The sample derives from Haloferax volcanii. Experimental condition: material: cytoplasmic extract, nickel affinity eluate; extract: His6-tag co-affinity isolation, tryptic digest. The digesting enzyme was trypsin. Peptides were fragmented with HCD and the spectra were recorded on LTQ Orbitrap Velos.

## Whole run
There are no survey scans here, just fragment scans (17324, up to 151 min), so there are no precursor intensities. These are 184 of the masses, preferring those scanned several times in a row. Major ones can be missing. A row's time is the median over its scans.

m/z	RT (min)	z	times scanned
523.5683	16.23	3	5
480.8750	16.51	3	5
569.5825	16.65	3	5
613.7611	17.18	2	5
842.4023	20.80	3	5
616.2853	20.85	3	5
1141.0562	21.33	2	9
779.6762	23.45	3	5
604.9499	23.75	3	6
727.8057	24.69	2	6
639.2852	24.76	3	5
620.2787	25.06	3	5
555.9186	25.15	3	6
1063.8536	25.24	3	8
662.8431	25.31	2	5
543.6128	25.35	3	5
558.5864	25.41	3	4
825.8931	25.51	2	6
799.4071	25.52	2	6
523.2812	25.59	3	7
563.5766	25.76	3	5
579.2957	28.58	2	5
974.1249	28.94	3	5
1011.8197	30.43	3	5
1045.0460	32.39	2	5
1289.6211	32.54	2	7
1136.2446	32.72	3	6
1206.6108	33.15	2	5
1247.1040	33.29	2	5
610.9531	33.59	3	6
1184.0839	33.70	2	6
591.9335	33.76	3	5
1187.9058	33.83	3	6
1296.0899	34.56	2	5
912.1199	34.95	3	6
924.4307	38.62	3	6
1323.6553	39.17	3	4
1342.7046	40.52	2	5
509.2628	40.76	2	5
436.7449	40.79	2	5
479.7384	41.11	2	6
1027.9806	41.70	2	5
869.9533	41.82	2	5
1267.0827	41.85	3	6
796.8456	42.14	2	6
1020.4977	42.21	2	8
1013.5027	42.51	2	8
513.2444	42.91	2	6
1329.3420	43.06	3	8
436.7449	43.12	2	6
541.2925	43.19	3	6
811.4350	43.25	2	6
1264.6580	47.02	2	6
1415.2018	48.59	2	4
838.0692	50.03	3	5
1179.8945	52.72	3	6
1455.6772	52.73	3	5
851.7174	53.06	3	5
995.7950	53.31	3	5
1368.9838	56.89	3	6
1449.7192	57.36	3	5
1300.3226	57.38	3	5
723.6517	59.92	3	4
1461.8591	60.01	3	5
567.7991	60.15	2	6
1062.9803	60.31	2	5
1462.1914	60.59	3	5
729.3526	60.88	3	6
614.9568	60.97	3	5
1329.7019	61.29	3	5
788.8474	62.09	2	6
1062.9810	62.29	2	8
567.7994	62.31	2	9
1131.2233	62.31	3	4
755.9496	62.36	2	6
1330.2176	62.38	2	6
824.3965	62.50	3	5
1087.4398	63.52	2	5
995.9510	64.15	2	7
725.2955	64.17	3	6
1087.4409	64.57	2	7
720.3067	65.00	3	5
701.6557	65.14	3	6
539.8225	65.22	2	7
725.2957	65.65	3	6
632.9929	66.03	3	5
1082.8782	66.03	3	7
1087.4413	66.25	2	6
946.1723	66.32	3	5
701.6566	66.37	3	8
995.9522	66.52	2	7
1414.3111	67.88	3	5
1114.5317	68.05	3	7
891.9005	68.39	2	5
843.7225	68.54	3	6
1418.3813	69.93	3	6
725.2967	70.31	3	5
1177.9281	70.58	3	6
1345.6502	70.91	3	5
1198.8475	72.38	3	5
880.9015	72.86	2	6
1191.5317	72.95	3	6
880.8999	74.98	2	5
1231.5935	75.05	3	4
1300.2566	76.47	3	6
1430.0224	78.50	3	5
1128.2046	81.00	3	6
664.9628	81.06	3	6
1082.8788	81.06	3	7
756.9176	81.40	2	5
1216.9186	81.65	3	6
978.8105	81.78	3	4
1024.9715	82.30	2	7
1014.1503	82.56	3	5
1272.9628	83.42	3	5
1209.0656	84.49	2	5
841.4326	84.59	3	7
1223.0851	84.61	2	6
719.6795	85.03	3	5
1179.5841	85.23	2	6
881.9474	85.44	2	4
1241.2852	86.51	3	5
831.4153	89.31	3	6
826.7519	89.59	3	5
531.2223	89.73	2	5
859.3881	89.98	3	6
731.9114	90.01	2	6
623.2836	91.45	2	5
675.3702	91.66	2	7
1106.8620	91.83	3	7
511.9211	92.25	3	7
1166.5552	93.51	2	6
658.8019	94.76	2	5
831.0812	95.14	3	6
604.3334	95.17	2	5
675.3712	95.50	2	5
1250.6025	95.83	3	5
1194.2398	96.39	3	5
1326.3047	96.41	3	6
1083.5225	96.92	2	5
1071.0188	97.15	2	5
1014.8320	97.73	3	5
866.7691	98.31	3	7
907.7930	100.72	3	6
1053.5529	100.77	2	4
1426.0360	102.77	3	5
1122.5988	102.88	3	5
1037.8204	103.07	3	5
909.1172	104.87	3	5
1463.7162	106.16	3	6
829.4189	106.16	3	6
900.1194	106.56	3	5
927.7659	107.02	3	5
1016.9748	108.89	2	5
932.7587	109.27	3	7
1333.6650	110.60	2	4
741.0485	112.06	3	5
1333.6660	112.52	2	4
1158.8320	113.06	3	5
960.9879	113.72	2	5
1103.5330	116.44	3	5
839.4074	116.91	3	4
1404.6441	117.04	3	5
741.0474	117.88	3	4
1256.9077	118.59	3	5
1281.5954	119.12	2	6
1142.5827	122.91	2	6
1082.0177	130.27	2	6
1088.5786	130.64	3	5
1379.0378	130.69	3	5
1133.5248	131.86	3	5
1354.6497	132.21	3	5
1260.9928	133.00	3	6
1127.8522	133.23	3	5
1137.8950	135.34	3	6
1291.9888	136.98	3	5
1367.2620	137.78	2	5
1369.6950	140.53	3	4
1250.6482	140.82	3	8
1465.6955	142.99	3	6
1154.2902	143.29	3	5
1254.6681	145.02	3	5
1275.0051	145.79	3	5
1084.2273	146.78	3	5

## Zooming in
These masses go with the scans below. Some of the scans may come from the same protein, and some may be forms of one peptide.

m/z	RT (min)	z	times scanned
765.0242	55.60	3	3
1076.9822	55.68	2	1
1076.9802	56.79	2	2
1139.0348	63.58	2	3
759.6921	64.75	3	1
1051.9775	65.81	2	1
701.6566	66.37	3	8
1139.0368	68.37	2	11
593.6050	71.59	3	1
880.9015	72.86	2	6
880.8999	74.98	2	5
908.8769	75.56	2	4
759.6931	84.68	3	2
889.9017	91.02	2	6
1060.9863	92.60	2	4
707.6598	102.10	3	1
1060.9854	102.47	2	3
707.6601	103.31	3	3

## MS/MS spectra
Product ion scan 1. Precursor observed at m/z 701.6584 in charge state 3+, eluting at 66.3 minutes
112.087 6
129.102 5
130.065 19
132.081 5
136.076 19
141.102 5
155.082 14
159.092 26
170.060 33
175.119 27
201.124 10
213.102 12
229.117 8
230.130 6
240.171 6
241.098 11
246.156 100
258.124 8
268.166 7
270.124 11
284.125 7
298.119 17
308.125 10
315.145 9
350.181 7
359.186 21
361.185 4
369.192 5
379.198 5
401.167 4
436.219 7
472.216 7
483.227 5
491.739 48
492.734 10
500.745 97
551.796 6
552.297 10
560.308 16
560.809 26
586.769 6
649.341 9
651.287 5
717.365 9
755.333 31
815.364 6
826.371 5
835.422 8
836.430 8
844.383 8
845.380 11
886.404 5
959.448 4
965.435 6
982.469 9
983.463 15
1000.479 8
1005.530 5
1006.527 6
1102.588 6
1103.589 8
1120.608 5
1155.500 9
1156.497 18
Labelled peaks: none
Rank 1: no peptide assigned

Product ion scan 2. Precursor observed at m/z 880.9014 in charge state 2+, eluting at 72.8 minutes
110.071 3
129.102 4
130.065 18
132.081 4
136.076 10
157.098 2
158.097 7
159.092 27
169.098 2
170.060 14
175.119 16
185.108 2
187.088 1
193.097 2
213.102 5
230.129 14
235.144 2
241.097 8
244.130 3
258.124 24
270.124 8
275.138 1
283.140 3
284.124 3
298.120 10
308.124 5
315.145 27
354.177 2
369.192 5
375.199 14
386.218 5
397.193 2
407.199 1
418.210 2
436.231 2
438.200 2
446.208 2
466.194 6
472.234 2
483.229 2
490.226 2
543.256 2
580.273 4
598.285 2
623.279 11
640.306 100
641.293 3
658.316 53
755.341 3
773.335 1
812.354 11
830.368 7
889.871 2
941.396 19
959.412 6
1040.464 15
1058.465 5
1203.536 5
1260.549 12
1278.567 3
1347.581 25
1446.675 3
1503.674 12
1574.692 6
Labelled peaks: none
Rank 1: unassigned

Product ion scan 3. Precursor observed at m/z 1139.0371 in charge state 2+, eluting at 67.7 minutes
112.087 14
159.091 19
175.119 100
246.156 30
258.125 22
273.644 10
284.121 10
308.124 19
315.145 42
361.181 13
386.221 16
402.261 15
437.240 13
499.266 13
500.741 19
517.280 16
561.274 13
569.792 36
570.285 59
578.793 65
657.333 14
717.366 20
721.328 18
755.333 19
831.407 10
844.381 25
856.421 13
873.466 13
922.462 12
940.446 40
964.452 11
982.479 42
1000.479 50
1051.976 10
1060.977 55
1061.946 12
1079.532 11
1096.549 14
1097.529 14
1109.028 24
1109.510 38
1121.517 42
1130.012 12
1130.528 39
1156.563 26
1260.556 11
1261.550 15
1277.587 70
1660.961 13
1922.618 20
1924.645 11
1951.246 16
Labelled peaks:
- y1 +R, 175.119
- y3 +AR, 402.261
- y4 +D, 517.280
- y7 +AER, 873.466
- y10 +PAD, 1156.563
- y10 2+, 578.793
- b2 +WA, 258.125
- b3 +G, 315.145
- b7, 721.328
- b20 2+, 1051.976
- y4-H2O, 499.266
- y10-H2O 2+, 569.792
- y10-NH3 2+, 570.285
- parent-H2O 2+, 1130.012
- parent-NH3 2+, 1130.528
- internal DPA, 284.121
- internal SGY, 308.124
- imm. R-NH3, 112.087
- imm. W, 159.091
Rank 1: WAGVSGYVEGDPADAERDARR
Estimated confidence: highly likely, 90%
Runners-up: none

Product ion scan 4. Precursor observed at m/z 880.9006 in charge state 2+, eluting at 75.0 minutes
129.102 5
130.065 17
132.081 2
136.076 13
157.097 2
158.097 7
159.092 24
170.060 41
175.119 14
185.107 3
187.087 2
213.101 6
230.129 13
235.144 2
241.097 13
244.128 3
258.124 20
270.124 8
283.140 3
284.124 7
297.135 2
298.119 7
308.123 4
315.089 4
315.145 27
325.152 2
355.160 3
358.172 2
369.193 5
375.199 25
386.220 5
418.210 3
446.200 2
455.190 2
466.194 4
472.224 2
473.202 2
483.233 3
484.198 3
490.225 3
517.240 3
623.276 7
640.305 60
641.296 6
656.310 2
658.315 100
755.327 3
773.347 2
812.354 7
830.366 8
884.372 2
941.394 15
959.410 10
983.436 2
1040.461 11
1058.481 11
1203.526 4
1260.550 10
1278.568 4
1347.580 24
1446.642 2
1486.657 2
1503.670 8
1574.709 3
Labelled peaks: none
Rank 1: unidentified

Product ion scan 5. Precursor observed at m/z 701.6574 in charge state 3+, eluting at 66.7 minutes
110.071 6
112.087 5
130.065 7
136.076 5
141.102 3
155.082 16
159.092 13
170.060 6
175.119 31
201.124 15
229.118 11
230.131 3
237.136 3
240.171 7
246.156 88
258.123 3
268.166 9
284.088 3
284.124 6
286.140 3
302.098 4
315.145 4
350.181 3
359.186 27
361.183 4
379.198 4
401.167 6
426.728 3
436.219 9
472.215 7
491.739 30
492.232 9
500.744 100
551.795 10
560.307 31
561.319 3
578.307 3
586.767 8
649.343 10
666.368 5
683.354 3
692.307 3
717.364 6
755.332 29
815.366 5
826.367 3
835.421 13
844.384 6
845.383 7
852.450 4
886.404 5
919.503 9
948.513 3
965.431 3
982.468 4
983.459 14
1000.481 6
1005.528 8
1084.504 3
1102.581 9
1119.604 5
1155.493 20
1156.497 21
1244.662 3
Labelled peaks:
- y1 +R, 175.119
- y2 +A, 246.156
- y3 +D, 361.183
- y6 +AER, 717.364
- y6 2+, 359.186
- y9 +PAD, 1000.481
- y9 2+, 500.744
- y11 2+ +GD, 586.767
- y16 2+, 845.383
- b2 +WA, 258.123
- b3 +G, 315.145
- y6-H2O 2+, 350.181
- y7-NH3, 815.366
- y8-NH3, 886.404
- y9-H2O, 982.468
- y9-NH3, 983.459
- y9-H2O 2+, 491.739
- y9-NH3 2+, 492.232
- y11-NH3, 1155.493
- a2, 230.131
- internal E(-h2o)GD, 284.088
- internal DPA, 284.124
- internal DAER, 472.215
- imm. R-NH3, 112.087
- imm. Y, 136.076
- imm. W, 159.092
- y11-NH3 13C, 1156.497
Rank 1: WAGVSGYVE(-h2o)GDPADAERDAR
Estimated confidence: less likely, 20%
Runners-up: WAGVS(-h2o)GYVEGDPADAERDAR [less likely, 15%]
The fragments leave the site open.

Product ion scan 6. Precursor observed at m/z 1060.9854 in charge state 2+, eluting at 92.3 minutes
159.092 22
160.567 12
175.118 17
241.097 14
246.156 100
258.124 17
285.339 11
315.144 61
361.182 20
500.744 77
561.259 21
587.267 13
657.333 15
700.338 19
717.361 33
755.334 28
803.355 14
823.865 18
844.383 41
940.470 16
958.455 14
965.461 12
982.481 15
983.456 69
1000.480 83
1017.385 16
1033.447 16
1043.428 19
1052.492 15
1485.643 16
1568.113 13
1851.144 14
Against scan 3, this peptide measures about 156.10 Da lighter. The peaks in common include scan 3's b2, b3 and y1. Shifted by that mass: scan 3's y3 to 246.156 (y2 here), y4 to 361.182 (y3 here), y7 to 717.361 (y6 here), y10 to 1000.480 (y9 here).
Labelled peaks:
- y1 +R, 175.118
- y2 +A, 246.156
- y3 +D, 361.182
- y6 +AER, 717.361
- y9 +PAD, 1000.480
- b2 +WA, 258.124
- b3 +G, 315.144
- y6-NH3, 700.338
- y9-NH3, 983.456
- imm. W, 159.092
Rank 1: WAGVSGYVEGDPADAERDAR
Estimated confidence: highly likely, 90%
Runners-up: none

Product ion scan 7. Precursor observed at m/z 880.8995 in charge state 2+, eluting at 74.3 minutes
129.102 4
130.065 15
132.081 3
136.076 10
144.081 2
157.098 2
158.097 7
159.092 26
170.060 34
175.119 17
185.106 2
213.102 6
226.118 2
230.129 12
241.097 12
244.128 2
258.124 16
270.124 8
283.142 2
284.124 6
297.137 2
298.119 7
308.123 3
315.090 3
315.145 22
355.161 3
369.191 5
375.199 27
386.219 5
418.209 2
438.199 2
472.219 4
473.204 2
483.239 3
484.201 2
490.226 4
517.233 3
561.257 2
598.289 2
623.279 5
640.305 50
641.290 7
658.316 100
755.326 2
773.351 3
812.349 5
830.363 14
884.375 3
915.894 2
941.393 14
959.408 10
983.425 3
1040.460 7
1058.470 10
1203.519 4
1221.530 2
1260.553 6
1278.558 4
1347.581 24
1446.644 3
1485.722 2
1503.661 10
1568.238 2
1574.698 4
Labelled peaks:
- y1 +R, 175.119
- y3 +AE, 375.199
- y4 +D, 490.226
- y5 +A, 561.257
- y6 +P, 658.316
- y7 +D, 773.351
- y8 +G, 830.363
- y9 +E, 959.408
- y10 +V, 1058.470
- y11 +Y, 1221.530
- y12 +G, 1278.558
- y13 +S(-h2o), 1347.581
- y14 +V, 1446.644
- y15 +G, 1503.661
- y16 +A, 1574.698
- b2 +WA, 258.124
- b3 +G, 315.145
- b5 +VS(-h2o), 483.239
- y4-H2O, 472.219
- y4-NH3, 473.204
- y6-H2O, 640.305
- y6-NH3, 641.290
- y7-H2O, 755.326
- y8-H2O, 812.349
- y9-H2O, 941.393
- y10-H2O, 1040.460
- y11-H2O, 1203.519
- y12-H2O, 1260.553
- b3-H2O, 297.137
- a2, 230.129
- internal GV-CO, 129.102
- internal GV, 157.098
- internal GVS(-h2o), 226.118
- internal GVS(-h2o)G, 283.142
- internal DPA, 284.124
- internal PADA, 355.161
- internal PADAE, 484.201
- imm. Y, 136.076
- imm. W, 159.092
Rank 1: WAGVS(-h2o)GYVEGDPADAER
Estimated confidence: about even, 45%
Runners-up: WAGVSGYVE(-h2o)GDPADAER [less likely, 25%]; WAGVSGYVEGD(-h2o)PADAER [less likely, 10%]
The fragments leave the site open.

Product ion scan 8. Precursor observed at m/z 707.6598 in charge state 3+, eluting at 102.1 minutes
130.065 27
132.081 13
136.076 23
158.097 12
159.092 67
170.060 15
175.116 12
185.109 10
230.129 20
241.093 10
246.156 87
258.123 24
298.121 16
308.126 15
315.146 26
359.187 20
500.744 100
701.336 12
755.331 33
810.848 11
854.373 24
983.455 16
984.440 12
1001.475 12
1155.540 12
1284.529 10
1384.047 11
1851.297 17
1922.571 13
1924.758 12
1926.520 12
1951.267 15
Same neutral mass as scan 6, at another charge, but 10 min later. The peaks in common include scan 6's b2, b3, y1 and y2.
Labelled peaks:
- y1 +R, 175.116
- y2 +A, 246.156
- y6 2+, 359.187
- y9 2+ +PAD, 500.744
- y16 2+, 854.373
- b2 +WA, 258.123
- b3 +G, 315.146
- y9-NH3, 983.455
- y12-NH3, 1284.529
- a2, 230.129
- internal SGY, 308.126
- imm. Y, 136.076
- imm. W, 159.092
Rank 1: WAGVSGYVEGDPADAERDAR
Estimated confidence: highly likely, 90%
Runners-up: none

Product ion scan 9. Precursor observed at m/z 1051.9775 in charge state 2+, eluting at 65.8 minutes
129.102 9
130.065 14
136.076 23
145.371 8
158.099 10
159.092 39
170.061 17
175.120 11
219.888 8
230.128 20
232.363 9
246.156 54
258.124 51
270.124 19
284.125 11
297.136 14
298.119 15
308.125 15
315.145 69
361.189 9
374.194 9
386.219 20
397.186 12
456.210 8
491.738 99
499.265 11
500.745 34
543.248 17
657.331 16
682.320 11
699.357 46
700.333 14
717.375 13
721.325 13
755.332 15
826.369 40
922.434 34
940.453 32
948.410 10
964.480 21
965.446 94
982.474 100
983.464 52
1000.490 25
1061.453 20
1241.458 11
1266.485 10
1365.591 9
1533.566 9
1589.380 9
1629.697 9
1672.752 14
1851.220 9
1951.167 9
Labelled peaks: none
Rank 1: no confident match

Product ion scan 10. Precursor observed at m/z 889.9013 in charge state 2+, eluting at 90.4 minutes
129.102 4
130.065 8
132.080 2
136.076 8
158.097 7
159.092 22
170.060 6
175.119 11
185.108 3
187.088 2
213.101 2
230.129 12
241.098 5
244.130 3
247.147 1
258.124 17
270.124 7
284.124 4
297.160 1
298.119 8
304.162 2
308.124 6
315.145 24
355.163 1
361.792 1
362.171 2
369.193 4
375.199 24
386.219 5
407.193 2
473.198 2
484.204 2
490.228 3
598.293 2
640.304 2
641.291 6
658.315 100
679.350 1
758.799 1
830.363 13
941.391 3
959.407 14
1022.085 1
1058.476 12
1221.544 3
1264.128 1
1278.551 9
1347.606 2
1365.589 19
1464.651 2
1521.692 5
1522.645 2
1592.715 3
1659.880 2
Against scan 6, the neutral mass is about 342.17 Da lighter. Shared peaks include scan 6's b2, b3 and y1. Shifted by that mass: that scan's y6 to 375.199 (y3 here), y9 to 658.315 (y6 here).
Labelled peaks:
- y1 +R, 175.119
- y2 +E, 304.162
- y3 +A, 375.199
- y4 +D, 490.228
- y6 +PA, 658.315
- y8 +GD, 830.363
- y9 +E, 959.407
- y10 +V, 1058.476
- y11 +Y, 1221.544
- y12 +G, 1278.551
- y13 +S, 1365.589
- y14 +V, 1464.651
- y15 +G, 1521.692
- y16 +A, 1592.715
- b2 +WA, 258.124
- b3 +G, 315.145
- y4-NH3, 473.198
- y6-H2O, 640.304
- y6-NH3, 641.291
- y9-H2O, 941.391
- a2, 230.129
- internal GVS, 244.130
- internal DPA, 284.124
- internal SGY, 308.124
- internal PADA, 355.163
- internal VSGY, 407.193
- internal PADAE, 484.204
- imm. Y, 136.076
- imm. W, 159.092
Rank 1: WAGVSGYVEGDPADAER
Estimated confidence: almost certain, 99%
Runners-up: none

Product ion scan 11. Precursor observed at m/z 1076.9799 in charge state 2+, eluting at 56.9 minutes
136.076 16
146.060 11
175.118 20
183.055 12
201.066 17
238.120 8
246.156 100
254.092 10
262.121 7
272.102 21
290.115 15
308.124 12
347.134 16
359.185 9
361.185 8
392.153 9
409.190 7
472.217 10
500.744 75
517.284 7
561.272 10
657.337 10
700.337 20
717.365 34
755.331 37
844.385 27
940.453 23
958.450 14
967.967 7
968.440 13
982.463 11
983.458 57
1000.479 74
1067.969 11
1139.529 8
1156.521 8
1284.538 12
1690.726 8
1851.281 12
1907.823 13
Labelled peaks:
- y1 +R, 175.118
- y2 +A, 246.156
- y3 +D, 361.185
- y4 +R, 517.284
- y6 +AE, 717.365
- y9 +PAD, 1000.479
- b2 +W(diox)A, 290.115
- b3 +G, 347.134
- b18, 1907.823
- y6-NH3, 700.337
- y9-H2O, 982.463
- y9-NH3, 983.458
- y12-NH3, 1284.538
- y16-NH3, 1690.726
- b2-H2O, 272.102
- a2, 262.121
- parent-H2O 2+, 1067.969
- internal SGY, 308.124
- internal DAER, 472.217
- imm. Y, 136.076
Rank 1: W(diox)AGVSGYVEGDPADAERDAR
Estimated confidence: about even, 40%
Runners-up: none

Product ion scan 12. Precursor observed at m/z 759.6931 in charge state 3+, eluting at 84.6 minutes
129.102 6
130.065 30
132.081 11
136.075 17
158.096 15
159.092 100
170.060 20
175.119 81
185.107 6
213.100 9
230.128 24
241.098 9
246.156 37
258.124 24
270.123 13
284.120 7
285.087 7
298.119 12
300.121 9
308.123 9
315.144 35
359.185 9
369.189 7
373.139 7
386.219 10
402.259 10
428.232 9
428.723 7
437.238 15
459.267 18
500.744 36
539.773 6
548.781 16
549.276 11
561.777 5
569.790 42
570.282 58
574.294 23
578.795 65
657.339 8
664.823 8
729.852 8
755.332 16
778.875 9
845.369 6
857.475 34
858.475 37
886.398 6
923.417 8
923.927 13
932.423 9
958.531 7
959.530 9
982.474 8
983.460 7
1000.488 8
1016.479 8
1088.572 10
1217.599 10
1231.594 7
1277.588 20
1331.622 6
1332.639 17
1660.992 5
The same neutral mass as scan 3, in a different charge state, but 17 min later. Recurring here: scan 3's b2, b3, y1, y3 and y10 2+.
Labelled peaks:
- y1 +R, 175.119
- y3 +AR, 402.259
- y7 2+, 437.238
- y10 2+ +PAD, 578.795
- y12 2+ +GD, 664.823
- y14 2+ +VE, 778.875
- y17 2+ +SGY, 932.423
- b2 +WA, 258.124
- b3 +G, 315.144
- y7-H2O 2+, 428.232
- y7-NH3 2+, 428.723
- y10-H2O 2+, 569.790
- y10-NH3 2+, 570.282
- y17-H2O 2+, 923.417
- y17-NH3 2+, 923.927
- a2, 230.128
- internal SGY, 308.123
- imm. Y, 136.075
- imm. W, 159.092
Rank 1: WAGVSGYVEGDPADAERDARR
Estimated confidence: highly likely, 90%
Runners-up: none

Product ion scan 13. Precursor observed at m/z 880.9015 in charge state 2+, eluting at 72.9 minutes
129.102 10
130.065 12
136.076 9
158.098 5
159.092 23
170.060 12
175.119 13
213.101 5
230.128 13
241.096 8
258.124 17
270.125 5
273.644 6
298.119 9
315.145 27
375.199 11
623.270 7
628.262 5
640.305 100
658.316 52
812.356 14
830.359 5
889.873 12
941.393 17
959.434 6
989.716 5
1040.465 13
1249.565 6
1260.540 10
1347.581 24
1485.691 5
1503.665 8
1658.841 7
Labelled peaks: none
Rank 1: unknown

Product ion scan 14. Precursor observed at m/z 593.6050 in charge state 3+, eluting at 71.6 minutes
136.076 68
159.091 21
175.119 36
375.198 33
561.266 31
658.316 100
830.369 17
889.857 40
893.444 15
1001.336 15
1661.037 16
The same neutral mass as scan 10, in a different charge state, but 19 min earlier. Recurring here: scan 10's y1, y3, y6 and y8.
Labelled peaks:
- y1 +R, 175.119
- y3 +AE, 375.198
- y5 +AD, 561.266
- y6 +P, 658.316
- y8 +GD, 830.369
- imm. Y, 136.076
- imm. W, 159.091
Rank 1: WAGVSGYVEGDPADAER
Estimated confidence: highly likely, 90%
Runners-up: none

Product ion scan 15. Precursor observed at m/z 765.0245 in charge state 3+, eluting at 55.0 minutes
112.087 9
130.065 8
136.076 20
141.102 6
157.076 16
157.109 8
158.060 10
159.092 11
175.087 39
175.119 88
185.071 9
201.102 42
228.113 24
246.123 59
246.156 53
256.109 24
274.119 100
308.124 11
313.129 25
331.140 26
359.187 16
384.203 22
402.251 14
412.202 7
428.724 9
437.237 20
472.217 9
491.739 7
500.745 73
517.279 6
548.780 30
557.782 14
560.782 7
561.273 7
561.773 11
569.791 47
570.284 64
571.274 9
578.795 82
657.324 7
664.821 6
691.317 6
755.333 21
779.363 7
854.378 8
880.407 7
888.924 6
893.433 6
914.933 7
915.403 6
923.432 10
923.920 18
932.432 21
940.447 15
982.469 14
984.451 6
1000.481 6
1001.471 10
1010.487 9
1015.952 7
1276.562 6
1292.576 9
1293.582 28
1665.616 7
Compared with scan 3, this peptide measures about 15.99 Da heavier. The peaks in common include scan 3's y1, y4 and y10 2+. Moved by the same mass: scan 3's b2 to 274.119, b3 to 331.140.
Labelled peaks:
- y1 +R, 175.119
- y4 +DAR, 517.279
- y7 2+ +AER, 437.237
- y10 2+ +PAD, 578.795
- y12 2+ +GD, 664.821
- y16 2+, 888.924
- y17 2+ +S, 932.432
- y19 2+ +GV, 1010.487
- b2 +W(ox)A, 274.119
- b3 +G, 331.140
- y1-H2O, 157.109
- y7-NH3 2+, 428.724
- y10-H2O 2+, 569.791
- y10-NH3 2+, 570.284
- y16-NH3 2+, 880.407
- y17-H2O 2+, 923.432
- y17-NH3 2+, 923.920
- y19-H2O 2+, 1001.471
- b2-H2O, 256.109
- b3-H2O, 313.129
- b4-H2O, 412.202
- a1, 175.087
- a2, 246.123
- internal SGY, 308.124
- internal DAER, 472.217
- imm. R-NH3, 112.087
- imm. Y, 136.076
- imm. W, 159.092
Rank 1: W(ox)AGVSGYVEGDPADAERDARR
Estimated confidence: more likely than not, 75%
Runners-up: none

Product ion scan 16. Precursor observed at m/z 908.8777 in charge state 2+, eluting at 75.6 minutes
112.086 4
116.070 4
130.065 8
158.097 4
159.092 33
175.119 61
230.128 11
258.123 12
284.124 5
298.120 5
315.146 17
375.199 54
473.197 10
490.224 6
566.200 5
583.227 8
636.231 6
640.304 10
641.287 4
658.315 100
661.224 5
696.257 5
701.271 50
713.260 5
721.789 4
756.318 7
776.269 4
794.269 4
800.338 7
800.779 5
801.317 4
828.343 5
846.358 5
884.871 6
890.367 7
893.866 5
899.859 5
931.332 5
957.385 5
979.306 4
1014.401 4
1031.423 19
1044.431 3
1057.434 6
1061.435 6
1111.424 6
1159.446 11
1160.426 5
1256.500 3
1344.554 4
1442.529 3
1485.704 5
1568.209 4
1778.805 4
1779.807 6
Labelled peaks:
- y1 +R, 175.119
- y3 +AE, 375.199
- y4 +D, 490.224
- y6 +PA, 658.315
- b2 +WA, 258.123
- b3 +G, 315.146
- b11, 1159.446
- b12 +P, 1256.500
- y4-NH3, 473.197
- y6-H2O, 640.304
- y6-NH3, 641.287
- y7-NH3, 756.318
- a2, 230.128
- parent-H2O 2+, 899.859
- internal DPA, 284.124
- imm. R-NH3, 112.086
- imm. W, 159.092
Rank 1: WAGVSGYVEGDPADAER plus a calcium ion in place of two protons (+37.947 Da), site not determined
Estimated confidence: about even, 40%
Runners-up: none

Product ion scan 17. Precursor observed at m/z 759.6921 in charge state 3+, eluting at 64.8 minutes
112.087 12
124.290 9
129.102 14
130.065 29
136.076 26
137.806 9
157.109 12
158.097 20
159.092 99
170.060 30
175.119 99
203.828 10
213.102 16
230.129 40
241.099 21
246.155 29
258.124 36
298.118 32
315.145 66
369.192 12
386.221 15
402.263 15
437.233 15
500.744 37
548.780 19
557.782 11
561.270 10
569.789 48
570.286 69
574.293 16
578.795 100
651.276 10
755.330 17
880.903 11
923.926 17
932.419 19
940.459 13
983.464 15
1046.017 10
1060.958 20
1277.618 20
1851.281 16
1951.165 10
The same precursor as scan 12, but 20 min earlier. The peaks in common include scan 12's b2, b3, y1, y3, y7 2+, y10 2+ and y17 2+.
Labelled peaks:
- y1 +R, 175.119
- y3 +AR, 402.263
- y7 2+, 437.233
- y10 2+ +PAD, 578.795
- y17 2+, 932.419
- b2 +WA, 258.124
- b3 +G, 315.145
- b17 2+, 880.903
- y1-H2O, 157.109
- y10-H2O 2+, 569.789
- y10-NH3 2+, 570.286
- y17-NH3 2+, 923.926
- a2, 230.129
- imm. R-NH3, 112.087
- imm. Y, 136.076
- imm. W, 159.092
Rank 1: WAGVSGYVEGDPADAERDARR
Estimated confidence: highly likely, 90%
Runners-up: none

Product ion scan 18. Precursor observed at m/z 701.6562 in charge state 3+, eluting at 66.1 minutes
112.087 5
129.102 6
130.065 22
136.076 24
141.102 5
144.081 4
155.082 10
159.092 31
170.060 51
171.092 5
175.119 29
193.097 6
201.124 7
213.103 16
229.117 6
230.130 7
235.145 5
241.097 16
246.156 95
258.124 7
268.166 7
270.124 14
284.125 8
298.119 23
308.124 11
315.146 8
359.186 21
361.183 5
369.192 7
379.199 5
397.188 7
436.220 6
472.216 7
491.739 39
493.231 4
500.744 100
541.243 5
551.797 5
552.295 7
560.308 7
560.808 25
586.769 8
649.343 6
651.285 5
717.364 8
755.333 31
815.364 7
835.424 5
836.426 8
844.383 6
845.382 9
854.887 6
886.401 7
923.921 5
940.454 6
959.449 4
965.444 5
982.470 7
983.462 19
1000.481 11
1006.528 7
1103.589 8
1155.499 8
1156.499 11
Relative to scan 6, the neutral mass is about 18.01 Da lighter. Recurring here: scan 6's b2, b3, y1, y2, y3, y6 and y9.
Labelled peaks:
- y1 +R, 175.119
- y2 +A, 246.156
- y3 +D, 361.183
- y6 +AER, 717.364
- y6 2+, 359.186
- y9 +PAD, 1000.481
- y9 2+, 500.744
- y11 2+ +GD, 586.769
- y12 2+ +E, 651.285
- y16 2+, 845.382
- b2 +WA, 258.124
- b3 +G, 315.146
- y7-NH3, 815.364
- y8-NH3, 886.401
- y9-H2O, 982.470
- y9-NH3, 983.462
- y9-H2O 2+, 491.739
- y11-NH3, 1155.499
- a2, 230.130
- internal VE-CO, 201.124
- internal VE, 229.117
- internal DPA, 284.125
- internal DAER, 472.216
- imm. R-NH3, 112.087
- imm. Y, 136.076
- imm. W, 159.092
- y11-NH3 13C, 1156.499
Rank 1: WAGVS(-h2o)GYVEGDPADAERDAR
Estimated confidence: about even, 55%
Runners-up: WAGVSGYVE(-h2o)GDPADAERDAR [less likely, 25%]
The fragments leave the site open.

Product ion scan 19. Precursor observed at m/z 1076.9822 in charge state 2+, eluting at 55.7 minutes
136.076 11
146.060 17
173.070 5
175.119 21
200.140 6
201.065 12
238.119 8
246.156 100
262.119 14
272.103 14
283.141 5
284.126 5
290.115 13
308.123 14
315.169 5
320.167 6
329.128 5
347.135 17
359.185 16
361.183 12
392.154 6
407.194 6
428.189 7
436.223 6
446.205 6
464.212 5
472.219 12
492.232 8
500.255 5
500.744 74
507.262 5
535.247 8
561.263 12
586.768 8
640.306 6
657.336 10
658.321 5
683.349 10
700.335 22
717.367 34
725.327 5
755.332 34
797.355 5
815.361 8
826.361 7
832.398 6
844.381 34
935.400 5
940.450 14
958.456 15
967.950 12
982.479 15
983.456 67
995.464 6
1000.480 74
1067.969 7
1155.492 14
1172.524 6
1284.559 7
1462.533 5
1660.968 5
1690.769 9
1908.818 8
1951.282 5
Compared with scan 8, this peptide measures about 31.99 Da heavier. Shared peaks include that scan's y1 and y2. Moved by the same mass: that scan's b2 to 290.115, b3 to 347.135.
Labelled peaks:
- y1 +R, 175.119
- y2 +A, 246.156
- y3 +D, 361.183
- y6 +AER, 717.367
- y7 +D, 832.398
- y9 +PA, 1000.480
- y11 +GD, 1172.524
- y11 2+, 586.768
- y19 2+, 967.950
- b2 +W(diox)A, 290.115
- b3 +G, 347.135
- b4 +V, 446.205
- y4-NH3, 500.255
- y6-NH3, 700.335
- y7-NH3, 815.361
- y9-H2O, 982.479
- y9-NH3, 983.456
- y11-NH3, 1155.492
- y12-NH3, 1284.559
- b2-H2O, 272.103
- b3-H2O, 329.128
- b4-H2O, 428.189
- a2, 262.119
- parent-H2O 2+, 1067.969
- internal DPA, 284.126
- internal SGY, 308.123
- internal AGVS, 315.169
- internal VSGY, 407.194
- internal DAER, 472.219
- internal PADAER, 640.306
- imm. Y, 136.076
Rank 1: W(diox)AGVSGYVEGDPADAERDAR
Estimated confidence: highly likely, 90%
Runners-up: none

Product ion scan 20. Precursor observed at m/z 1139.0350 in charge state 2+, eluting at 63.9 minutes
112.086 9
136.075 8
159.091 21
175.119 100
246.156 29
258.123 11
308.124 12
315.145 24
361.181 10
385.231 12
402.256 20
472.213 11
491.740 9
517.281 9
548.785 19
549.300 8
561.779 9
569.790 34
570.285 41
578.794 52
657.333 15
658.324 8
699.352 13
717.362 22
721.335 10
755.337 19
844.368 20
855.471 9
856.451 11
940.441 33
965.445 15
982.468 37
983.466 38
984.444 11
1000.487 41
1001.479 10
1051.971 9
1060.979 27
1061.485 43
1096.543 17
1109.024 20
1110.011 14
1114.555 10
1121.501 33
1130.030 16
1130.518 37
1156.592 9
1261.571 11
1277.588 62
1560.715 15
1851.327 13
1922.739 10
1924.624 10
Same neutral mass as scan 17, at another charge. The peaks in common include that scan's b2, b3, y1, y3 and y10 2+.
Labelled peaks:
- y1 +R, 175.119
- y3 +AR, 402.256
- y4 +D, 517.281
- y10, 1156.592
- y10 2+, 578.794
- b2 +WA, 258.123
- b3 +G, 315.145
- b7, 721.335
- b11, 1121.501
- b20 2+, 1051.971
- y3-NH3, 385.231
- y7-NH3, 856.451
- y10-H2O 2+, 569.790
- y10-NH3 2+, 570.285
- y19-H2O 2+, 1001.479
- parent-H2O 2+, 1130.030
- parent-NH3 2+, 1130.518
- internal SGY, 308.124
- internal DAER, 472.213
- imm. R-NH3, 112.086
- imm. Y, 136.075
- imm. W, 159.091
Rank 1: WAGVSGYVEGDPADAERDARR
Estimated confidence: highly likely, 90%
Runners-up: none

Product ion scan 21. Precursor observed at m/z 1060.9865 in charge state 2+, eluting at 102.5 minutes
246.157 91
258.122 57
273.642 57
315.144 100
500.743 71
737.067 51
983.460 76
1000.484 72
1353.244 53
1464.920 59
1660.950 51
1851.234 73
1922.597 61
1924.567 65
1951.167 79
Same neutral mass as scan 8, at another charge and at about the same time. Shared peaks include that scan's b2, b3 and y2.
Labelled peaks:
- y2 +AR, 246.157
- y9, 1000.484
- b2 +WA, 258.122
- b3 +G, 315.144
- y9-NH3, 983.460
Rank 1: WAGVSGYVEGDPADAERDAR
Estimated confidence: about even, 60%
Runners-up: none

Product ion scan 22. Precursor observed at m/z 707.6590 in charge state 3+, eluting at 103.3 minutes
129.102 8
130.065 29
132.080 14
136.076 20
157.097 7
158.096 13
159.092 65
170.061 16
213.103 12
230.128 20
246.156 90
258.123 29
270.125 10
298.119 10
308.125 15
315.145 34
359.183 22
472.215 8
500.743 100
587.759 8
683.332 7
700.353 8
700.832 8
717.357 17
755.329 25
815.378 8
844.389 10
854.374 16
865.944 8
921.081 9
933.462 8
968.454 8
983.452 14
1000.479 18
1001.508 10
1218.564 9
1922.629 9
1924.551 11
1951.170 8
The same neutral mass as scan 6, in a different charge state, but 11 min later. Recurring here: scan 6's b2, b3, y2, y6 and y9.
Labelled peaks:
- y2 +AR, 246.156
- y6, 717.357
- y6 2+, 359.183
- y9 +PAD, 1000.479
- y9 2+, 500.743
- y13 2+, 700.832
- y16 2+ +SGY, 854.374
- b2 +WA, 258.123
- b3 +G, 315.145
- b12, 1218.564
- y7-NH3, 815.378
- y9-NH3, 983.452
- a2, 230.128
- internal GV-CO, 129.102
- internal GV, 157.097
- internal SGY, 308.125
- internal DAER, 472.215
- imm. Y, 136.076
- imm. W, 159.092
Rank 1: WAGVSGYVEGDPADAERDAR
Estimated confidence: highly likely, 90%
Runners-up: none

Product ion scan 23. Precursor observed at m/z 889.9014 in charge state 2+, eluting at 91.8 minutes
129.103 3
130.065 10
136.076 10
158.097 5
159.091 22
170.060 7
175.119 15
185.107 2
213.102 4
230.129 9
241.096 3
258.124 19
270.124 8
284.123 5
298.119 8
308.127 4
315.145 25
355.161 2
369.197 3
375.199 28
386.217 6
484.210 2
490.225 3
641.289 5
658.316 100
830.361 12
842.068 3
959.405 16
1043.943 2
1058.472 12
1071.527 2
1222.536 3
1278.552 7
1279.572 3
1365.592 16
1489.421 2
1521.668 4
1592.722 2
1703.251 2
Same precursor as scan 10. Recurring here: scan 10's y6, y8, y9, y10, y12, y13, y15 and y16.
Labelled peaks:
- y1 +R, 175.119
- y3 +AE, 375.199
- y4 +D, 490.225
- y6 +PA, 658.316
- y8 +GD, 830.361
- y9 +E, 959.405
- y10 +V, 1058.472
- y12 +GY, 1278.552
- y13 +S, 1365.592
- y15 +GV, 1521.668
- y16 +A, 1592.722
- b2 +WA, 258.124
- b3 +G, 315.145
- y6-NH3, 641.289
- a2, 230.129
- internal DPA, 284.123
- internal PADA, 355.161
- imm. Y, 136.076
- imm. W, 159.091
Rank 1: WAGVSGYVEGDPADAER
Estimated confidence: almost certain, 99%
Runners-up: none

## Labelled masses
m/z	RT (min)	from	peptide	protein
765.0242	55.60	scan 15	W(ox)AGVSGYVEGDPADAERDARR (uncertain)	NUDIX domain-containing protein (A0A8T5C3S2), if the peptide is right
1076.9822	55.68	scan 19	W(diox)AGVSGYVEGDPADAERDAR	NUDIX domain-containing protein (A0A8T5C3S2)
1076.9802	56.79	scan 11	W(diox)AGVSGYVEGDPADAERDAR (only a guess)	NUDIX domain-containing protein (A0A8T5C3S2), if the peptide is right
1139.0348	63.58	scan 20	WAGVSGYVEGDPADAERDARR	NUDIX domain-containing protein (A0A8T5C3S2)
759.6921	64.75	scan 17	WAGVSGYVEGDPADAERDARR	NUDIX domain-containing protein (A0A8T5C3S2)
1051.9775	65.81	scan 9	no label	-
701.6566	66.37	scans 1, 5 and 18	WAGVS(-h2o)GYVEGDPADAERDAR (site uncertain)	NUDIX domain-containing protein (A0A8T5C3S2)
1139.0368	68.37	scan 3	WAGVSGYVEGDPADAERDARR	NUDIX domain-containing protein (A0A8T5C3S2)
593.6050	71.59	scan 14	WAGVSGYVEGDPADAER	NUDIX domain-containing protein (A0A8T5C3S2)
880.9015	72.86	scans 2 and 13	no label	-
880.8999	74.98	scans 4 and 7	WAGVS(-h2o)GYVEGDPADAER (site uncertain)	NUDIX domain-containing protein (A0A8T5C3S2)
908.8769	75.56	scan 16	WAGVSGYVEGDPADAER + a calcium ion in place of two protons (+37.947 Da) (site open) (only a guess)	NUDIX domain-containing protein (A0A8T5C3S2), if the peptide is right
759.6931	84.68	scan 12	WAGVSGYVEGDPADAERDARR	NUDIX domain-containing protein (A0A8T5C3S2)
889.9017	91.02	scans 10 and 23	WAGVSGYVEGDPADAER	NUDIX domain-containing protein (A0A8T5C3S2)
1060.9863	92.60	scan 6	WAGVSGYVEGDPADAERDAR	NUDIX domain-containing protein (A0A8T5C3S2)
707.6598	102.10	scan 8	WAGVSGYVEGDPADAERDAR	NUDIX domain-containing protein (A0A8T5C3S2)
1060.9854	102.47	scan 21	WAGVSGYVEGDPADAERDAR (uncertain)	NUDIX domain-containing protein (A0A8T5C3S2), if the peptide is right
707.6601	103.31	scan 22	WAGVSGYVEGDPADAERDAR	NUDIX domain-containing protein (A0A8T5C3S2)

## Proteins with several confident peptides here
- Scans 3, 6, 7, 8, 10, 12, 14, 17, 18, 19, 20, 22 and 23: 3 peptides of NUDIX domain-containing protein (JK351_12485, A0A8T5C3S2). These scans cover residues 31-51 of its 413 residues. Scans 5, 11, 15, 16 and 21 may belong here too.